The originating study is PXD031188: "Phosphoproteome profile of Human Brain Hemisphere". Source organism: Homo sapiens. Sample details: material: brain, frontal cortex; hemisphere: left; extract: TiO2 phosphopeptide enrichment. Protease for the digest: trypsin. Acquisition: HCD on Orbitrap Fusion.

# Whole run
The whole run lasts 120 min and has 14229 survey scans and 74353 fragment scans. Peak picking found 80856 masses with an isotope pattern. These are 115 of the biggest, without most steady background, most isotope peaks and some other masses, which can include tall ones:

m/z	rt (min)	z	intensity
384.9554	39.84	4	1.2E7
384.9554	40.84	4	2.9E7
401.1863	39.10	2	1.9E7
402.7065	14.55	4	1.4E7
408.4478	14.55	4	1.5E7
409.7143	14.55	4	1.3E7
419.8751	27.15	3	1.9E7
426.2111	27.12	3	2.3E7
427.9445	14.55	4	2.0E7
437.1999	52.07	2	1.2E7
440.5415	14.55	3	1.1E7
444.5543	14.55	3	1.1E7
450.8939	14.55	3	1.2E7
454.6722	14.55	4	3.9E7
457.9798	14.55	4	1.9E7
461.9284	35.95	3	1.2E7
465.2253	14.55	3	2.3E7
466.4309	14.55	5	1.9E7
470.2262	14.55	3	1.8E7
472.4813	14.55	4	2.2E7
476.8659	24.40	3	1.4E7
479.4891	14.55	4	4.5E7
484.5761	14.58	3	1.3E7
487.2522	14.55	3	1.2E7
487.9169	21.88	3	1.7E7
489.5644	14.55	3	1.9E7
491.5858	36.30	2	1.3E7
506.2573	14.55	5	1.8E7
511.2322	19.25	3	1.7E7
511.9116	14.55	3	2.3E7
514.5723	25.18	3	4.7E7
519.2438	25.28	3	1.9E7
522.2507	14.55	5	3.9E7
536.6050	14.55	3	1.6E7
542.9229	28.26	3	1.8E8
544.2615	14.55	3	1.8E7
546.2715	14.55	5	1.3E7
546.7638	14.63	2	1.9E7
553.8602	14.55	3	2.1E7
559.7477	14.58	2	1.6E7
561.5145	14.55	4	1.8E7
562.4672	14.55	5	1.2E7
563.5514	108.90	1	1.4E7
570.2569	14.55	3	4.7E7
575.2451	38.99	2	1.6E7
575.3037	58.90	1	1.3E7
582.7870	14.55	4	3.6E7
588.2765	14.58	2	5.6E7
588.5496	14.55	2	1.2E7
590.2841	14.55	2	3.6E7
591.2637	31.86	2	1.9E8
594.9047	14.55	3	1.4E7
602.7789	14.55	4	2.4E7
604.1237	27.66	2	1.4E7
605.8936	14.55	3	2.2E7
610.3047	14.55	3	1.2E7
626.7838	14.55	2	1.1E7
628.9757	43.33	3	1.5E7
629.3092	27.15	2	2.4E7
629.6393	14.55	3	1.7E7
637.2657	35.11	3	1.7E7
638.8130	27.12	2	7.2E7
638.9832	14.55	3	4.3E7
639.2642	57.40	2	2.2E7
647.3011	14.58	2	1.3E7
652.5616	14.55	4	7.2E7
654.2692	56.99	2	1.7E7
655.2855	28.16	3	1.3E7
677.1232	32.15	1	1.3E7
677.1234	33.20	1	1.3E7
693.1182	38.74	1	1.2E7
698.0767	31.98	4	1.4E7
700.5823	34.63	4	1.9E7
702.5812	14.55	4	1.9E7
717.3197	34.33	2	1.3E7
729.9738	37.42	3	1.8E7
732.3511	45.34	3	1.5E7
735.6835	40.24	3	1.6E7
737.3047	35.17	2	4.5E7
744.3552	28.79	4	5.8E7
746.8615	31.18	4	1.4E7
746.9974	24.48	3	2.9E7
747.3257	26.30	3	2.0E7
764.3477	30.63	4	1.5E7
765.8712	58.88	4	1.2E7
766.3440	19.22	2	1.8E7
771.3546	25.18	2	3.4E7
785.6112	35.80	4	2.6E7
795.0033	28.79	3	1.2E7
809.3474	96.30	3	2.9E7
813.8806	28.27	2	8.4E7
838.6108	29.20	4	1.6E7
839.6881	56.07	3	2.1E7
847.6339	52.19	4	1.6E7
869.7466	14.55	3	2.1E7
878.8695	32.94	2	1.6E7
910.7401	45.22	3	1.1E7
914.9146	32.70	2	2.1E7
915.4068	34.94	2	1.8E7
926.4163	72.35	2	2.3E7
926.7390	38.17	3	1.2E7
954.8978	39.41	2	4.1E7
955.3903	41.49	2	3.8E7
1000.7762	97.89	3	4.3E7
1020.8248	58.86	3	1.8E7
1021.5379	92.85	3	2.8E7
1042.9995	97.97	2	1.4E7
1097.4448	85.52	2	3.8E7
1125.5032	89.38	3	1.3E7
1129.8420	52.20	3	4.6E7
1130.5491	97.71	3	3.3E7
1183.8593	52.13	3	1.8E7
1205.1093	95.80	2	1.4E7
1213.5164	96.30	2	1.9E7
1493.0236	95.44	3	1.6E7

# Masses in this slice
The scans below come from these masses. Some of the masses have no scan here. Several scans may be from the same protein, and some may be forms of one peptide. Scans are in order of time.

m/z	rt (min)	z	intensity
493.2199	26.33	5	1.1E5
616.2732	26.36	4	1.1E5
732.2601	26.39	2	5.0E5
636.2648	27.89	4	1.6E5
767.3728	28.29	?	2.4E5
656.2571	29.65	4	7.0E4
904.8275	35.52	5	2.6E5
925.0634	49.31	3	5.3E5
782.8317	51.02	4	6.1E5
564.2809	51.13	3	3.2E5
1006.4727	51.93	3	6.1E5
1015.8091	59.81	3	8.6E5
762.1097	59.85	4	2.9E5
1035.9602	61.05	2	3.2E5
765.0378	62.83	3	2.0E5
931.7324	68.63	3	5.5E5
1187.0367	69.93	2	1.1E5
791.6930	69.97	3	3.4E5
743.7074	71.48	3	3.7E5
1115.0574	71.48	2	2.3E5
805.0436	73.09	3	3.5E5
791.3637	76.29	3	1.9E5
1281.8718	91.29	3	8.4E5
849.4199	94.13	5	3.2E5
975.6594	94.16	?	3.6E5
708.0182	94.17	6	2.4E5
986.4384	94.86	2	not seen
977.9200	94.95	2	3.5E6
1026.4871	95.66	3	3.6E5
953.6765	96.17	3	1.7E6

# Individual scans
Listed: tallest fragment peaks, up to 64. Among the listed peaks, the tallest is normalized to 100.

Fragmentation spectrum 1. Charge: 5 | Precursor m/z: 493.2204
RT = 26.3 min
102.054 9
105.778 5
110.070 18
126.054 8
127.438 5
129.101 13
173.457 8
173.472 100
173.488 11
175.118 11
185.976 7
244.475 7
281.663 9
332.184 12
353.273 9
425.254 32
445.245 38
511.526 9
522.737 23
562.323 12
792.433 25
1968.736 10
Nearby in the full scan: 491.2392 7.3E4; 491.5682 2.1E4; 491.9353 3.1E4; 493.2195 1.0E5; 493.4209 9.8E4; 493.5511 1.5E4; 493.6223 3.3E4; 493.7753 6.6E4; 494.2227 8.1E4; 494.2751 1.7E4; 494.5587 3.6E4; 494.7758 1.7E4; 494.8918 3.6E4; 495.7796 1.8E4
Candidate sequences:
1) ERREEQTDTSDGES(+79.97)VTHHIR, unlikely
2) ERREEQTDTS(+79.97)DGESVTHHIR, unlikely
3) ERREEQTDT(+79.97)SDGESVTHHIR, unlikely
Localization is not certain.
Annotated peaks, taking the likeliest candidate: 175.118 = y1; 425.254 = y3; 562.323 = y4; 281.663 = y4^2; 332.184 = y5^2; 522.737 = b8^2; 102.054 = a1; 110.070 = imm(H)

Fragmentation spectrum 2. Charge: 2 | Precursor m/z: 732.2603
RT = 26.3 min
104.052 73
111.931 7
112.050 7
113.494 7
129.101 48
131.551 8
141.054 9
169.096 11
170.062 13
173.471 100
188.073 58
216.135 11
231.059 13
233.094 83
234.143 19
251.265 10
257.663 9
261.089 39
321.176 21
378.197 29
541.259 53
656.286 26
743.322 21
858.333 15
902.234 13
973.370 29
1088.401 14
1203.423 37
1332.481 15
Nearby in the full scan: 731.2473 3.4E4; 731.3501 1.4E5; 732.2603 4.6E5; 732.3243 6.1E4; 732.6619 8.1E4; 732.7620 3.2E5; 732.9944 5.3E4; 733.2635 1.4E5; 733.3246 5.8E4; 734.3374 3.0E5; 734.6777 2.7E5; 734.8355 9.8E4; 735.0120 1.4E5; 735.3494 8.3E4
Candidate sequences:
1) MEDDDDSDYGSSK, confident
Annotated peaks: 234.143 = y2; 321.176 = y3; 378.197 = y4; 541.259 = y5; 656.286 = y6; 743.322 = y7; 973.370 = y9; 1088.401 = y10; 1203.423 = y11; 261.089 = b2; 129.101 = y1-H2O; 216.135 = y2-H2O; 233.094 = a2; 231.059 = int(DD); 104.052 = imm(M)

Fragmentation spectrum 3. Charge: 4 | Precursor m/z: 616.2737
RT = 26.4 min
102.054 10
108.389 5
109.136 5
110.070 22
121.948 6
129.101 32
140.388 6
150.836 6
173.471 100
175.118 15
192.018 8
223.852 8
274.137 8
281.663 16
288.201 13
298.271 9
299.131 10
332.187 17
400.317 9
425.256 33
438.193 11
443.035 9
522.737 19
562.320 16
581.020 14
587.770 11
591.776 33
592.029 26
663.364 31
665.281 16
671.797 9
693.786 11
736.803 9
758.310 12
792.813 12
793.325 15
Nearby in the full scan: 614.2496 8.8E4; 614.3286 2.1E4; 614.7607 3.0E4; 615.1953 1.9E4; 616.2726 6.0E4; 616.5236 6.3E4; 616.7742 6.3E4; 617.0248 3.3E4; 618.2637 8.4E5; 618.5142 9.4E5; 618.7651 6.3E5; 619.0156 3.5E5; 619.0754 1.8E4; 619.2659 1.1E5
Candidate sequences:
1) ERREEQTDTS(+79.97)DGESVTHHIR, possible
2) ERREEQTDT(+79.97)SDGESVTHHIR, unlikely
3) ERREEQTDTSDGES(+79.97)VTHHIR, unlikely
Localization is not certain.
Annotated peaks, taking the likeliest candidate: 175.118 = y1; 288.201 = y2; 425.256 = y3; 562.320 = y4; 281.663 = y4^2; 663.364 = y5; 332.187 = y5^2; 522.737 = b8^2; 665.281 = b11-H3PO4^2; 693.786 = b12-H3PO4^2; 758.310 = b13-H3PO4^2; 102.054 = a1; 591.776 = prec-H3PO4^4; 110.070 = imm(H); 592.029 = prec-H3PO4^4+i

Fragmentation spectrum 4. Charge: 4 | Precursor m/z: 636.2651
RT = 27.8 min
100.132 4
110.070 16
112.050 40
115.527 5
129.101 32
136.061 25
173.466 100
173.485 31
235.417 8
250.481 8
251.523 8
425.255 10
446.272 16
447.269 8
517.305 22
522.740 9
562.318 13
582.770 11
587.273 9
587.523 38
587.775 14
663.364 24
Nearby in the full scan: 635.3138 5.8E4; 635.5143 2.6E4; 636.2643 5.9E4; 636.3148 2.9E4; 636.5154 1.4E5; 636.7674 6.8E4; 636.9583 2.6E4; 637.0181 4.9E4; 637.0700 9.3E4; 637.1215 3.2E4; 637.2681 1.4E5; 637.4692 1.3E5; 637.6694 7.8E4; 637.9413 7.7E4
Candidate sequences:
1) ERREEQTDTS(+79.97)DGES(+79.97)VTHHIR, unlikely
2) ERREEQTDT(+79.97)SDGES(+79.97)VTHHIR, unlikely
3) ERREEQTDT(+79.97)S(+79.97)DGESVTHHIR, unlikely
Localization is not certain.
Annotated peaks, taking the likeliest candidate: 425.255 = y3; 562.318 = y4; 663.364 = y5; 522.740 = b8^2; 110.070 = imm(H)

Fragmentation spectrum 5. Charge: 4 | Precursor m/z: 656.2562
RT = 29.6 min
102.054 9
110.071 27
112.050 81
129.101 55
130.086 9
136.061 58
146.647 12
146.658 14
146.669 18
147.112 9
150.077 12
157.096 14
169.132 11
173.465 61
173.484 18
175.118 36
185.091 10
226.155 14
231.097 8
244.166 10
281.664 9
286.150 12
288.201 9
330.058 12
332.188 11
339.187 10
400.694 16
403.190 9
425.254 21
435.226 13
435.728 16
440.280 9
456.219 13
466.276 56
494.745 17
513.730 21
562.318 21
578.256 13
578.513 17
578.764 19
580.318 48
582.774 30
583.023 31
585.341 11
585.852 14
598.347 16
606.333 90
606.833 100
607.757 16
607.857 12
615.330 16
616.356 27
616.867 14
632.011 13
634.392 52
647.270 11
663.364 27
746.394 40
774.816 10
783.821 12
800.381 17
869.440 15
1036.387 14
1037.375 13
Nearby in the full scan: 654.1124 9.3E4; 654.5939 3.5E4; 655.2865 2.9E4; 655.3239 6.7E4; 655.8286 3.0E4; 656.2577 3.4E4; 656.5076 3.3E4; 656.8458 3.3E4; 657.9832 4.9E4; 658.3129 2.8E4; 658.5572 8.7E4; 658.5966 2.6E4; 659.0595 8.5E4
Candidate sequences:
1) ERREEQT(+79.97)DTS(+79.97)DGES(+79.97)VTHHIR, possible
2) ERREEQT(+79.97)DT(+79.97)S(+79.97)DGESVTHHIR, unlikely
3) ERREEQT(+79.97)DT(+79.97)SDGES(+79.97)VTHHIR, unlikely
Localization is not certain.
Annotated peaks, taking the likeliest candidate: 175.118 = y1; 288.201 = y2; 425.254 = y3; 562.318 = y4; 281.664 = y4^2; 663.364 = y5; 332.188 = y5^2; 286.150 = b2; 456.219 = b7-H3PO4^2; 513.730 = b8-H3PO4^2; 102.054 = a1; 110.071 = imm(H)

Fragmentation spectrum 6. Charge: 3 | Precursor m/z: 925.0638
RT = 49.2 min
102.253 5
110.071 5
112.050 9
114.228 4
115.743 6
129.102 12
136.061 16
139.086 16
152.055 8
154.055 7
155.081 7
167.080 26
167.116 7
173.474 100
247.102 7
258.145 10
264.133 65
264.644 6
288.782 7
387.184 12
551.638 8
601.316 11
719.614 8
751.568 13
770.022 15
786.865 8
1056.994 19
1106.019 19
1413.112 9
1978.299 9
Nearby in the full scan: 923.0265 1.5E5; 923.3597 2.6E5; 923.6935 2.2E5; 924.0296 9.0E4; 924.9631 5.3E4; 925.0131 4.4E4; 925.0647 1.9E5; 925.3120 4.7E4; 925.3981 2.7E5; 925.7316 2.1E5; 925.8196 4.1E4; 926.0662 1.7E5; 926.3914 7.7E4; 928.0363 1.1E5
Candidate sequences: no peptide assigned

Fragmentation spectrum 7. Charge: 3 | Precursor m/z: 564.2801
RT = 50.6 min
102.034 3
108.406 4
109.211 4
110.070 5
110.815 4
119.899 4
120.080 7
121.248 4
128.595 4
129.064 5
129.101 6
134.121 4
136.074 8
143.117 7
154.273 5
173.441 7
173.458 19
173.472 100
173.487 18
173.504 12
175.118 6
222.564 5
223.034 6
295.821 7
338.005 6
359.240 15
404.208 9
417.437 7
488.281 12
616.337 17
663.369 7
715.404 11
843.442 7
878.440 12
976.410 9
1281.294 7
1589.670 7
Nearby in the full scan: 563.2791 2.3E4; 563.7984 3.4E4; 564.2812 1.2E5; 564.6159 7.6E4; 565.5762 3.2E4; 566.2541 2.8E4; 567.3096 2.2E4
Candidate sequences:
1) S(+79.97)VPRGEAAGAVQELAR, probable
Annotated peaks: 175.118 = y1; 359.240 = y3; 488.281 = y4; 616.337 = y5; 715.404 = y6; 976.410 = b10; 404.208 = b9-H3PO4^2; 878.440 = b10-H3PO4

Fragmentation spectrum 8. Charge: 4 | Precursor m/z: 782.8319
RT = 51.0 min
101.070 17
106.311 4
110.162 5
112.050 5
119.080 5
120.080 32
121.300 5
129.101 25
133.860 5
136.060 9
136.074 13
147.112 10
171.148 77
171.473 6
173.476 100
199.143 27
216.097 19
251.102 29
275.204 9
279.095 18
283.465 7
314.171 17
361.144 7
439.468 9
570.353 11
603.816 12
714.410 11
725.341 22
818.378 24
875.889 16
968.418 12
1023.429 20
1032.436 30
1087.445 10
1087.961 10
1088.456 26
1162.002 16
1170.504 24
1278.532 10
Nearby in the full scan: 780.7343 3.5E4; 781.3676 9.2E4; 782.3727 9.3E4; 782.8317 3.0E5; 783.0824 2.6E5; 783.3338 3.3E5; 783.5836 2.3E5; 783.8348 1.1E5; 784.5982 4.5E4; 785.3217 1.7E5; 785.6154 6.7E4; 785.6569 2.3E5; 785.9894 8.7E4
Candidate sequences:
1) VVDYSQFQES(+79.97)DDADEDYGRDSGPPTKK, likely
2) VVDYS(+79.97)QFQESDDADEDYGRDSGPPTKK, unlikely
Localization is not certain.
Annotated peaks, taking the likeliest candidate: 147.112 = y1; 275.204 = y2; 570.353 = y5; 714.410 = y7; 725.341 = y13^2; 818.378 = y15^2; 875.889 = y16^2; 199.143 = b2; 314.171 = b3; 129.101 = y1-H2O; 1032.436 = y19-H3PO4^2; 171.148 = a2; 216.097 = int(SQ); 251.102 = int(YS); 279.095 = int(DY); 101.070 = imm(Q); 120.080 = imm(F); 136.074 = imm(Y)

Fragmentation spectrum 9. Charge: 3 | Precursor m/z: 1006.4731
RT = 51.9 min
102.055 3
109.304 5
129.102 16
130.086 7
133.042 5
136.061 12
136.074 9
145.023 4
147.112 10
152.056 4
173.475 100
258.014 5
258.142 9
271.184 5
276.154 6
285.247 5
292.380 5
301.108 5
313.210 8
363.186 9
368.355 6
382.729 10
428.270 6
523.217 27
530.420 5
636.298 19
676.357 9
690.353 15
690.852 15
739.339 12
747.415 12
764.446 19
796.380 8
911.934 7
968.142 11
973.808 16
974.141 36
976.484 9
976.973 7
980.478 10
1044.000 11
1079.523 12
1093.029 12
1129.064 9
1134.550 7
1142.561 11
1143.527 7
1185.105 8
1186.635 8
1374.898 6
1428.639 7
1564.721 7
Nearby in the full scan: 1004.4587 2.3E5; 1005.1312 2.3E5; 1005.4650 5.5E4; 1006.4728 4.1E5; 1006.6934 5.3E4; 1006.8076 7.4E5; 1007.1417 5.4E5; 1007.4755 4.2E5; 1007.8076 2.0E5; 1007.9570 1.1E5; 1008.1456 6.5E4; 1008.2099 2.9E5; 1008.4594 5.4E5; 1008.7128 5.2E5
Candidate sequences:
1) RRPVSVS(+79.97)PSSSQEISENQYAVIC(+57.02)SEK, likely
2) RRPVS(+79.97)VSPSSSQEISENQYAVIC(+57.02)SEK, unlikely
Localization is not certain.
Annotated peaks, taking the likeliest candidate: 147.112 = y1; 276.154 = y2; 363.186 = y3; 523.217 = y4; 636.298 = y5; 313.210 = b2; 739.339 = b13^2; 129.102 = y1-H2O; 130.086 = y1-NH3; 258.142 = y2-H2O; 1079.523 = y9-H2O; 764.446 = b7-H3PO4; 382.729 = b7-H3PO4^2; 690.353 = b13-H3PO4^2; 1093.029 = b20-H3PO4^2; 1142.561 = b21-H3PO4^2; 973.808 = prec-H3PO4^3; 102.055 = imm(E); 133.042 = imm(C(cam)); 136.074 = imm(Y); 690.852 = b13-H3PO4^2+i; 974.141 = prec-H3PO4^3+i

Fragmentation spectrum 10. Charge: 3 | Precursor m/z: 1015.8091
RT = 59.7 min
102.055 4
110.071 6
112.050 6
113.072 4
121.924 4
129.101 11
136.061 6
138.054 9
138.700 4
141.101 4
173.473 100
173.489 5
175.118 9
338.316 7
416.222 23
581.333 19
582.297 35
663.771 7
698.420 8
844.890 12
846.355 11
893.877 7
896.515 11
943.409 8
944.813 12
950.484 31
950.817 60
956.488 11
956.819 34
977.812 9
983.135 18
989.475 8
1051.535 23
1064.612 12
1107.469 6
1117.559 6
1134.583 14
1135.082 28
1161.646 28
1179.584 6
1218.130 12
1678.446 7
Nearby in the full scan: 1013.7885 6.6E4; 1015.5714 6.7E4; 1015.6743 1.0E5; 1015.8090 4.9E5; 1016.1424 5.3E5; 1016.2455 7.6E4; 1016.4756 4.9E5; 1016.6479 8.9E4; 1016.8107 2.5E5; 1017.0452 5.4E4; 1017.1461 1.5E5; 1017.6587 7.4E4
Candidate sequences:
1) SATRPS(+79.97)PS(+79.97)PERSSTGPEPPAPTPLLAER, probable
Annotated peaks: 175.118 = y1; 698.420 = y6; 896.515 = y8; 1064.612 = y10; 1161.646 = y11; 581.333 = y11^2; 1051.535 = y20^2; 416.222 = b4; 663.771 = b11^2; 1134.583 = y22-H3PO4^2; 582.297 = b6-H3PO4; 846.355 = b8-H3PO4; 943.409 = b9-H3PO4; 893.877 = b17-H3PO4^2; 983.135 = prec-H3PO4^3; 102.055 = imm(E); 1135.082 = y22-H3PO4^2+i

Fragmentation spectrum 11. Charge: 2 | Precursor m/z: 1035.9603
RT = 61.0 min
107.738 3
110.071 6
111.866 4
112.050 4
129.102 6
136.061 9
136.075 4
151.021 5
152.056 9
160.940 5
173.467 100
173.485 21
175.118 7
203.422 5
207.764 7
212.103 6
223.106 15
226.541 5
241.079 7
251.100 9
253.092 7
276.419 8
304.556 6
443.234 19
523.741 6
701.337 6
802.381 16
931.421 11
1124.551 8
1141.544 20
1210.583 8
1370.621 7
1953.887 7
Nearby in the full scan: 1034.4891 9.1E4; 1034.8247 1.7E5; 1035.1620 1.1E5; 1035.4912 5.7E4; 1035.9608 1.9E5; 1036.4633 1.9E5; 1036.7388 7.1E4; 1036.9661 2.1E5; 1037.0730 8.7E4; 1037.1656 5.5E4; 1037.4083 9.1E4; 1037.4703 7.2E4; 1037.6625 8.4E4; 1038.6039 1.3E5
Candidate sequences:
1) SYLGPGSTS(+79.97)PLETSGNPNGR, probable
Annotated peaks: 175.118 = y1; 443.234 = y4; 701.337 = y7; 802.381 = y8; 931.421 = y9; 1141.544 = y11; 251.100 = b2; 1124.551 = y11-NH3; 1210.583 = y12-H3PO4; 223.106 = a2; 212.103 = int(GPG); 136.075 = imm(Y)

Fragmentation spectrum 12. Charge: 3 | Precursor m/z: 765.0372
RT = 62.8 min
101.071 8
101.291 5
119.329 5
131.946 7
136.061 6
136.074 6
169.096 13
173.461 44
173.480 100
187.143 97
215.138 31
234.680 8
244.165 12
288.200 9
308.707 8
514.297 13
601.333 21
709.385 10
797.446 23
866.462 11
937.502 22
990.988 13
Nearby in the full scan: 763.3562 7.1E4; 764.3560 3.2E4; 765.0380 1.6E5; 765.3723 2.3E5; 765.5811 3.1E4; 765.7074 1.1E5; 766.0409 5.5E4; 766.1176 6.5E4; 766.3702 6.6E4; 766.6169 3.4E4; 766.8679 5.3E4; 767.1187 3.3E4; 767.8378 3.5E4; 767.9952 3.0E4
Candidate sequences:
1) TLSDVEDQKELAS(+79.97)PVSPELR, probable
Annotated peaks: 288.200 = y2; 514.297 = y4; 601.333 = y5; 797.446 = y7; 215.138 = b2; 866.462 = y8-H3PO4; 937.502 = y9-H3PO4; 990.988 = y18-H3PO4^2; 187.143 = a2; 101.071 = imm(Q)

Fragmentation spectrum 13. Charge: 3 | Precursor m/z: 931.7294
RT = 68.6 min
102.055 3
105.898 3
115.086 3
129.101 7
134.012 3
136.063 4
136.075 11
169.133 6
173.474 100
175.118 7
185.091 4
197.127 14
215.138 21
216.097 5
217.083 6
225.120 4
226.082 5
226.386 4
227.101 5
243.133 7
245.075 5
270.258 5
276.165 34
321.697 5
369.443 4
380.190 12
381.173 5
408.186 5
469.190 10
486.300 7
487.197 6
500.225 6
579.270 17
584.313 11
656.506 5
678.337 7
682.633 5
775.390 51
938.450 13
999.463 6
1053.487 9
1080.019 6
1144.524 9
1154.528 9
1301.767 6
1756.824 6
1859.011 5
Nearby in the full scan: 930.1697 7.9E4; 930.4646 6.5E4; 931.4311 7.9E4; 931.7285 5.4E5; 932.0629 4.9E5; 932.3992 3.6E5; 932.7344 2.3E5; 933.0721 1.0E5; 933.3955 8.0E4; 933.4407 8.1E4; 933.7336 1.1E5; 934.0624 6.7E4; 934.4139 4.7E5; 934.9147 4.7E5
Candidate sequences:
1) EIEDLSQSQS(+79.97)PESETDYPVSTDTR, possible
2) EIEDLSQSQSPES(+79.97)ETDYPVSTDTR, unlikely
3) EIEDLS(+79.97)QSQSPESETDYPVSTDTR, unlikely
4) EIEDLSQS(+79.97)QSPESETDYPVSTDTR, unlikely
Localization is not certain.
Annotated peaks, taking the likeliest candidate: 175.118 = y1; 276.165 = y2; 579.270 = y5; 678.337 = y6; 775.390 = y7; 938.450 = y8; 1053.487 = y9; 1154.528 = y10; 243.133 = b2; 487.197 = b4; 225.120 = b2-H2O; 469.190 = b4-H2O; 102.055 = a1; 215.138 = a2; 169.133 = int(PV-CO); 197.127 = int(PV); 216.097 = int(SQ); 217.083 = int(ES); 227.101 = int(PE); 245.075 = int(ED); 136.075 = imm(Y)

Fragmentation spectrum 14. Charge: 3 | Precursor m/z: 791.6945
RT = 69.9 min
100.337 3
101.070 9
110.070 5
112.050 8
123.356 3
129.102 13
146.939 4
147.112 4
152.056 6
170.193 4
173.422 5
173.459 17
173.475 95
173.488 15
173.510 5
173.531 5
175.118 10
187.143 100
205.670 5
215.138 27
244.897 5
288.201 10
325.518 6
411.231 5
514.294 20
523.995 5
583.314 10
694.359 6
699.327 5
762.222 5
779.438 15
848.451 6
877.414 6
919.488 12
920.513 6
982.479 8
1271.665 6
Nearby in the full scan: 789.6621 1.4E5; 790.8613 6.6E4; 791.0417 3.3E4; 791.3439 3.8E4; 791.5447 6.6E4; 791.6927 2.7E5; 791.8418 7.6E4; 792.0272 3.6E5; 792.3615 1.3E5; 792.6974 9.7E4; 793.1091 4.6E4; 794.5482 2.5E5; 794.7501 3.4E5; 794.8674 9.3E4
Compared with scan 12, this peptide measures about 79.97 Da heavier. The peaks in common include scan 12's b2, y2 and y4. Shifted by that mass: that scan's y7 to 877.414.
Candidate sequences:
1) TLSDVEDQKELAS(+79.97)PVS(+79.97)PELR, probable
Annotated peaks: 175.118 = y1; 288.201 = y2; 514.294 = y4; 877.414 = y7; 215.138 = b2; 583.314 = y5-H3PO4; 779.438 = y7-H3PO4; 187.143 = a2; 101.070 = imm(Q)

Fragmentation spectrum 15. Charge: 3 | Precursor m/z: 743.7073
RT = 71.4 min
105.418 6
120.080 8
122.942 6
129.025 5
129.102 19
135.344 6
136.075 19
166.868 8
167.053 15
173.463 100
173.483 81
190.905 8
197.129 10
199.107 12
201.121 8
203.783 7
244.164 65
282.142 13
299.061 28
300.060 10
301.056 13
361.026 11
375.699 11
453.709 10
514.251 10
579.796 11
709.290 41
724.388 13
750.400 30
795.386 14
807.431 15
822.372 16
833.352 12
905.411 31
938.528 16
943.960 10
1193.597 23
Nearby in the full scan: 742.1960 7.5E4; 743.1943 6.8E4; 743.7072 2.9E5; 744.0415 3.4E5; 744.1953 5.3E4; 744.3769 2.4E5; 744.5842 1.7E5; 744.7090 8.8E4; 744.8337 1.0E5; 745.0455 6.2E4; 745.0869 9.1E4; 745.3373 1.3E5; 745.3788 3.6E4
Candidate sequences:
1) KLS(+79.97)GDQITLPTTVDYSSVPK, probable
Annotated peaks: 244.164 = y2; 795.386 = y7; 1193.597 = y11; 709.290 = b6; 822.372 = b7; 129.102 = y1-H2O; 724.388 = b7-H3PO4; 905.411 = b8-H2O; 938.528 = b9-H3PO4; 514.251 = int(PTTVD); 136.075 = imm(Y)

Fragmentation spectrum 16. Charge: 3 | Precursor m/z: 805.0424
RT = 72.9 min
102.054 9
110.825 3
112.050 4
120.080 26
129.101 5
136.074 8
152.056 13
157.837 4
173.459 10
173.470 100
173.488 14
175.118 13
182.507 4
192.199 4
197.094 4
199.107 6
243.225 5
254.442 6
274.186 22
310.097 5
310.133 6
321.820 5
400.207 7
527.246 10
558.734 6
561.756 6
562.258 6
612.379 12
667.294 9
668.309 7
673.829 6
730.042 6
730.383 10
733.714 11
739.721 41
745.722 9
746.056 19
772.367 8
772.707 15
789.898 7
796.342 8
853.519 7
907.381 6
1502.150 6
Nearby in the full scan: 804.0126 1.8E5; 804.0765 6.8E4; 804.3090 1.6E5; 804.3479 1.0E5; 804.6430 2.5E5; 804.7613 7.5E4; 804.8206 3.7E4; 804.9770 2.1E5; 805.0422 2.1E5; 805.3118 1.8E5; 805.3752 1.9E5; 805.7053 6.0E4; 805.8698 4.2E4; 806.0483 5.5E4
Candidate sequences:
1) GWRPS(+79.97)SREDS(+79.97)LEAGLPLQVR, possible
2) GWRPSS(+79.97)REDS(+79.97)LEAGLPLQVR, possible
Localization is not certain.
Annotated peaks, taking the likeliest candidate: 175.118 = y1; 274.186 = y2; 612.379 = y5; 853.519 = y8; 400.207 = b3; 907.381 = b7; 527.246 = b9-H3PO4^2; 102.054 = imm(E)

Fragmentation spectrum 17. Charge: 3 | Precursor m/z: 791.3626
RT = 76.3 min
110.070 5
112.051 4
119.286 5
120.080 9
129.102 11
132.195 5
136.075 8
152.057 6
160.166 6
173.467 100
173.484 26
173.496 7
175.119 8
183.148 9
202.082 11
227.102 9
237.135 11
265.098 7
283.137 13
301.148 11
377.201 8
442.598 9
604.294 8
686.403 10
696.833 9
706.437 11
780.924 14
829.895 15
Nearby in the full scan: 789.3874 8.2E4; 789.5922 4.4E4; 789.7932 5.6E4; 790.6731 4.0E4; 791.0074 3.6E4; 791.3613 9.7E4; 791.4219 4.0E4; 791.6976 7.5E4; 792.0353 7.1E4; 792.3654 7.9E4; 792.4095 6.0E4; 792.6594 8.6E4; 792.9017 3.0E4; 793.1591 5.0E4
Candidate sequences:
1) NSVLSDPGLDS(+79.97)PRTS(+79.97)PVIMAR, likely
2) NSVLSDPGLDS(+79.97)PRT(+79.97)SPVIMAR, unlikely
3) NSVLSDPGLDSPRT(+79.97)S(+79.97)PVIMAR, unlikely
Localization is not certain.
Annotated peaks, taking the likeliest candidate: 175.119 = y1; 377.201 = y3; 686.403 = y6; 604.294 = y10^2; 202.082 = b2; 301.148 = b3; 237.135 = y4-NH3^2; 829.895 = y15-H3PO4^2; 283.137 = b3-H2O

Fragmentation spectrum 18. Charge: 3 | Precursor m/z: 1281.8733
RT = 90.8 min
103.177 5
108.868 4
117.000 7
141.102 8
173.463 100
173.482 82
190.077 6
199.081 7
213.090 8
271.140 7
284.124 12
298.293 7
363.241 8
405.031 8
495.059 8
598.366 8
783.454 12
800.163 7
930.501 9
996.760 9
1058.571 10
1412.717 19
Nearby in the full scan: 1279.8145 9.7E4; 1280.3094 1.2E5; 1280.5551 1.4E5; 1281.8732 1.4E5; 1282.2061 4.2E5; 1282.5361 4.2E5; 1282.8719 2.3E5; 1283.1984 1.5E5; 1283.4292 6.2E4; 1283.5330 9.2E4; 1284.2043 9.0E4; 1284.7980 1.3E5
Candidate sequences:
1) GVNFAEEPMQS(+79.97)DSEDGEEEEAAPADAGAFNAPVINR, unlikely
2) GVNFAEEPMQSDS(+79.97)EDGEEEEAAPADAGAFNAPVINR, unlikely
Localization is not certain.
Annotated peaks, taking the likeliest candidate: 598.366 = y5; 783.454 = y7; 930.501 = y8; 1058.571 = y10; 1412.717 = y14; 271.140 = b3

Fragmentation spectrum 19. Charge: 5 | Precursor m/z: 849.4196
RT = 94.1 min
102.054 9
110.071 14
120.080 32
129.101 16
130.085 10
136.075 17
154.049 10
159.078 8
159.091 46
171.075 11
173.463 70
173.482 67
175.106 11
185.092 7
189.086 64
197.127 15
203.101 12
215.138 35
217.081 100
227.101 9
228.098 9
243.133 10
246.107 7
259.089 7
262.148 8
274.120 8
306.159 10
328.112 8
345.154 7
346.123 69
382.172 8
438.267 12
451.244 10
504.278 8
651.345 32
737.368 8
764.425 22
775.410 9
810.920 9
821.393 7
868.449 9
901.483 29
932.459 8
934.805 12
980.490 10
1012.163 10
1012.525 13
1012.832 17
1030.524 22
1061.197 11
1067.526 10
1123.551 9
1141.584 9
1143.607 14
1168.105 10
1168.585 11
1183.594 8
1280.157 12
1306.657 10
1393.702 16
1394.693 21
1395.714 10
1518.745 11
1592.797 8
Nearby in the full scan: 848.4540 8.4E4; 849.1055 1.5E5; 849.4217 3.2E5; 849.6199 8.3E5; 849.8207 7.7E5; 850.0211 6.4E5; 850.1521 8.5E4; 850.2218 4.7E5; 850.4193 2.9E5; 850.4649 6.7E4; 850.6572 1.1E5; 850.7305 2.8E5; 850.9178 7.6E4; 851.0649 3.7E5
Candidate sequences:
1) SEEITTGSAWFSFLESHNKLDKDNLSYIEHIFEISR, probable
Annotated peaks: 262.148 = y2; 504.278 = y4; 651.345 = y5; 764.425 = y6; 901.483 = y7; 451.244 = y7^2; 1030.524 = y8; 1143.607 = y9; 1306.657 = y10; 1393.702 = y11; 810.920 = y13^2; 1012.163 = y25^3; 1061.197 = y26^3; 217.081 = b2; 346.123 = b3; 1012.525 = y8-H2O; 328.112 = b3-H2O; 189.086 = a2; 175.106 = int(TT-CO); 185.092 = int(TT-H2O); 197.127 = int(IT-H2O); 203.101 = int(TT); 215.138 = int(IT); 228.098 = int(TGS-H2O); 243.133 = int(EI); 246.107 = int(TGS); 259.089 = int(EE); 345.154 = int(SAW); 382.172 = int(FSF); 102.054 = imm(E); 110.071 = imm(H); 120.080 = imm(F); 136.075 = imm(Y); 159.091 = imm(W); 1394.693 = y11+i

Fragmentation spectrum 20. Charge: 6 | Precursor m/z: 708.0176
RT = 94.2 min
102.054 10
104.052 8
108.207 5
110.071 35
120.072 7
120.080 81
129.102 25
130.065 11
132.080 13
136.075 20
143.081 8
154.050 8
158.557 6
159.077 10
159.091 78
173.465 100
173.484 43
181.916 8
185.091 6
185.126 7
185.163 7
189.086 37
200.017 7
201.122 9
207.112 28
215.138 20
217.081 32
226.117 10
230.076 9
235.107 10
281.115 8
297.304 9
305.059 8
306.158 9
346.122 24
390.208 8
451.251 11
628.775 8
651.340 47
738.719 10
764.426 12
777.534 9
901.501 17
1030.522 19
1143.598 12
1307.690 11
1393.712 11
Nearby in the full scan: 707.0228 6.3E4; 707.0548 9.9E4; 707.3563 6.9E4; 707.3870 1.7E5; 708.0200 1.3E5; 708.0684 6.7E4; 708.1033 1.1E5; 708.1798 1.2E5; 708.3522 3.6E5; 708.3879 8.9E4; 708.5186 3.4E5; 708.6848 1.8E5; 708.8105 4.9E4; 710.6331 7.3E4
Same neutral mass as scan 19, in a different charge state and at about the same time. Recurring here: scan 19's b3, y5, y6, y7, y7^2, y8, y9 and y11.
Candidate sequences:
1) SEEITTGSAWFSFLESHNKLDKDNLSYIEHIFEISR, possible
Annotated peaks: 651.340 = y5; 764.426 = y6; 901.501 = y7; 451.251 = y7^2; 1030.522 = y8; 1143.598 = y9; 1393.712 = y11; 217.081 = b2; 346.122 = b3; 189.086 = a2; 159.077 = int(TG); 201.122 = int(LS); 207.112 = int(FS-CO); 215.138 = int(IT); 230.076 = int(DN); 235.107 = int(FS); 102.054 = imm(E); 110.071 = imm(H); 120.080 = imm(F); 136.075 = imm(Y); 159.091 = imm(W)

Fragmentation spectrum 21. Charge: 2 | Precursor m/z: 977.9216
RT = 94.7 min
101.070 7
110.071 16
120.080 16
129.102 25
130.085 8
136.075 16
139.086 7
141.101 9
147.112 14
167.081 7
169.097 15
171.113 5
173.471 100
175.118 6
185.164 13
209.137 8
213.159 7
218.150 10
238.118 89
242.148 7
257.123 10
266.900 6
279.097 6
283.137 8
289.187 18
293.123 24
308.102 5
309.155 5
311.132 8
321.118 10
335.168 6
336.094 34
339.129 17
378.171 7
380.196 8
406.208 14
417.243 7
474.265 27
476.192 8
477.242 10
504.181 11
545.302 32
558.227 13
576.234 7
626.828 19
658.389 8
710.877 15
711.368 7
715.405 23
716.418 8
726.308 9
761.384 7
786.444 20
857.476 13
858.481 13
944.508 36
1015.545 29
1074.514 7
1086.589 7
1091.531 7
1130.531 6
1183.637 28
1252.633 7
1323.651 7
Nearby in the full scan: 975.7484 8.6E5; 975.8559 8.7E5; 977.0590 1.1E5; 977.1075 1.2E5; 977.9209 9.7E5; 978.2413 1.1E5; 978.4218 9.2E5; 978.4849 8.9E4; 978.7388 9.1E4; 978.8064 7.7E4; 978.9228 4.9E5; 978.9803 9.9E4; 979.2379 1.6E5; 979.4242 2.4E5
Candidate sequences:
1) (-17.03)-QSS(+79.97)APAS(+79.97)PAASAAGLAGQAAK, possible
2) (-17.03)-QS(+79.97)SAPAS(+79.97)PAASAAGLAGQAAK, possible
Localization is not certain.
Annotated peaks, taking the likeliest candidate: 147.112 = y1; 218.150 = y2; 289.187 = y3; 417.243 = y4; 474.265 = y5; 545.302 = y6; 658.389 = y7; 715.405 = y8; 786.444 = y9; 857.476 = y10; 944.508 = y11; 1015.545 = y12; 1086.589 = y13; 1183.637 = y14; 129.102 = y1-H2O; 130.085 = y1-NH3; 626.828 = y15-H3PO4^2; 710.877 = y17-H3PO4^2; 339.129 = b4-H3PO4; 242.148 = int(AGL); 257.123 = int(AGQ); 336.094 = int(S(+79.97)AP); 504.181 = int(PAS(+79.97)PA); 101.070 = imm(Q); 858.481 = y10+i

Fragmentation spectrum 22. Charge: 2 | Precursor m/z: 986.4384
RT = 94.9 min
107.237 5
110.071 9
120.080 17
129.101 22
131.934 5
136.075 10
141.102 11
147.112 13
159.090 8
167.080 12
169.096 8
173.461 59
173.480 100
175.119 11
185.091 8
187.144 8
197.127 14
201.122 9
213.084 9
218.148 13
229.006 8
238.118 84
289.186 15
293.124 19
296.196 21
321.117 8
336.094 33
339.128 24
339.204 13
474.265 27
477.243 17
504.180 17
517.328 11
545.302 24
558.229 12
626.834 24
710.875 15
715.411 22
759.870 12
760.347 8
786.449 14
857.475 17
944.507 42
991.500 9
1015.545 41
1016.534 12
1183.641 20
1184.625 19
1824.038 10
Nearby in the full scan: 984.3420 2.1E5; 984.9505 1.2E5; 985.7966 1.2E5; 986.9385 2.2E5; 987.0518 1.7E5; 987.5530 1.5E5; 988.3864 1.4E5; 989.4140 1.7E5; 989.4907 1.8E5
Candidate sequences:
1) QSS(+79.97)APAS(+79.97)PAASAAGLAGQAAK, possible
2) QS(+79.97)SAPAS(+79.97)PAASAAGLAGQAAK, possible
Localization is not certain.
Annotated peaks, taking the likeliest candidate: 147.112 = y1; 218.148 = y2; 289.186 = y3; 474.265 = y5; 545.302 = y6; 715.411 = y8; 786.449 = y9; 857.475 = y10; 944.507 = y11; 1015.545 = y12; 1183.641 = y14; 759.870 = y17^2; 129.101 = y1-H2O; 201.122 = y2-NH3; 626.834 = y15-H3PO4^2; 710.875 = y17-H3PO4^2; 336.094 = int(S(+79.97)AP); 504.180 = int(PAS(+79.97)PA)

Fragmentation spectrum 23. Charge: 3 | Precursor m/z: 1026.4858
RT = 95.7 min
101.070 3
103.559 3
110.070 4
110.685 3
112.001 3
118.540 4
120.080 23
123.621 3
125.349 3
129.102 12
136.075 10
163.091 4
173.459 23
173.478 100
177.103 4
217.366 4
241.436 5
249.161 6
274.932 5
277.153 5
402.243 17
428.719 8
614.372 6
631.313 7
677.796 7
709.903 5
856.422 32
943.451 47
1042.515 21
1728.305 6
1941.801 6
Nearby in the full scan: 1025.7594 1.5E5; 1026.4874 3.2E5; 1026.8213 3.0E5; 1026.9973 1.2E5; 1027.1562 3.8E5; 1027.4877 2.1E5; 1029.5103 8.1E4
Candidate sequences:
1) IYIDS(+79.97)PTNTSISAASFSSLVSPQGGDGVAR, unlikely
2) IYIDSPTNTSISAASFS(+79.97)SLVSPQGGDGVAR, unlikely
3) IYIDSPTNTSISAASFSS(+79.97)LVSPQGGDGVAR, unlikely
4) IYIDSPTNTSISAAS(+79.97)FSSLVSPQGGDGVAR, unlikely
Localization is not certain.
Annotated peaks, taking the likeliest candidate: 402.243 = y4; 631.313 = y7; 856.422 = y9; 428.719 = y9^2; 943.451 = y10; 1042.515 = y11; 277.153 = b2; 249.161 = a2; 101.070 = imm(Q); 120.080 = imm(F); 136.075 = imm(Y)

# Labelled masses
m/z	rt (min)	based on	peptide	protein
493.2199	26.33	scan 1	ERREEQTDTSDGES(+79.97)VTHHIR (site uncertain)	GNL1
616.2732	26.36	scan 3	ERREEQTDTS(+79.97)DGESVTHHIR (site uncertain)	GNL1
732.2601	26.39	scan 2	MEDDDDSDYGSSK	NUCKS1
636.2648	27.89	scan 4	ERREEQTDTS(+79.97)DGES(+79.97)VTHHIR (only a guess)	GNL1, if the peptide is right
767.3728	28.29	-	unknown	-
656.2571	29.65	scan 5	ERREEQT(+79.97)DTS(+79.97)DGES(+79.97)VTHHIR (site uncertain)	GNL1
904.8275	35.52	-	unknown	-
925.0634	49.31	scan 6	unknown	-
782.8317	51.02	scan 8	VVDYSQFQES(+79.97)DDADEDYGRDSGPPTKK (site uncertain)	NUCKS1
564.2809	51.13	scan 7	S(+79.97)VPRGEAAGAVQELAR	PCSK1N
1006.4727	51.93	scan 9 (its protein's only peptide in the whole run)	RRPVSVS(+79.97)PSSSQEISENQYAVIC(+57.02)SEK (site uncertain)	STXBP5 (rests on one peptide)
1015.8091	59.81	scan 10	SATRPS(+79.97)PS(+79.97)PERSSTGPEPPAPTPLLAER	SRRM2
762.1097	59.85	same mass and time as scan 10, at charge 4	SATRPS(+79.97)PS(+79.97)PERSSTGPEPPAPTPLLAER	SRRM2
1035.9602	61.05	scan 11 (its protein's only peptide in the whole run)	SYLGPGSTS(+79.97)PLETSGNPNGR	SLC6A17 (rests on one peptide)
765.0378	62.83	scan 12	TLSDVEDQKELAS(+79.97)PVSPELR	UBR4
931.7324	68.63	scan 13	EIEDLSQSQS(+79.97)PESETDYPVSTDTR (site uncertain)	NBEA
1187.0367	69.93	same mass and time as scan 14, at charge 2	TLSDVEDQKELAS(+79.97)PVS(+79.97)PELR	UBR4
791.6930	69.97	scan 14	TLSDVEDQKELAS(+79.97)PVS(+79.97)PELR	UBR4
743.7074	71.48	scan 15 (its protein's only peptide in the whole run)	KLS(+79.97)GDQITLPTTVDYSSVPK	EBAG9 (rests on one peptide)
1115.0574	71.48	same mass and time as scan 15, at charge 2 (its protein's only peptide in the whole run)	KLS(+79.97)GDQITLPTTVDYSSVPK	EBAG9 (rests on one peptide)
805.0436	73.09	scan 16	GWRPS(+79.97)SREDS(+79.97)LEAGLPLQVR (site uncertain)	CHGA
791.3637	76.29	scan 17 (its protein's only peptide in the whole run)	NSVLSDPGLDS(+79.97)PRTS(+79.97)PVIMAR (site uncertain)	ARHGEF11 (rests on one peptide)
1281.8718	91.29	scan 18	GVNFAEEPMQS(+79.97)DSEDGEEEEAAPADAGAFNAPVINR (only a guess)	PRKAR2B, if the peptide is right
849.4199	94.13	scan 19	SEEITTGSAWFSFLESHNKLDKDNLSYIEHIFEISR	PEA15
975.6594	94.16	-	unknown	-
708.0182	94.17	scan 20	SEEITTGSAWFSFLESHNKLDKDNLSYIEHIFEISR (uncertain)	PEA15, if the peptide is right
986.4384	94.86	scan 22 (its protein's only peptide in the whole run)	QSS(+79.97)APAS(+79.97)PAASAAGLAGQAAK (site uncertain)	CAMK2G (or a close relative) (rests on one peptide)
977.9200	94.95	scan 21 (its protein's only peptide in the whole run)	(-17.03)-QSS(+79.97)APAS(+79.97)PAASAAGLAGQAAK (site uncertain)	CAMK2G (or a close relative) (rests on one peptide)
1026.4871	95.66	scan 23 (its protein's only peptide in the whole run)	IYIDS(+79.97)PTNTSISAASFSSLVSPQGGDGVAR (only a guess)	SMPD3, if the peptide is right (rests on one peptide)
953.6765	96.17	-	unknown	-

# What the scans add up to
- Scans 2 and 8: 2 peptides of Nuclear ubiquitous casein and cyclin-dependent kinase substrate 1 (NUCKS1, Q9H1E3). These scans cover residues 10-36 and 138-150 of its 243 residues.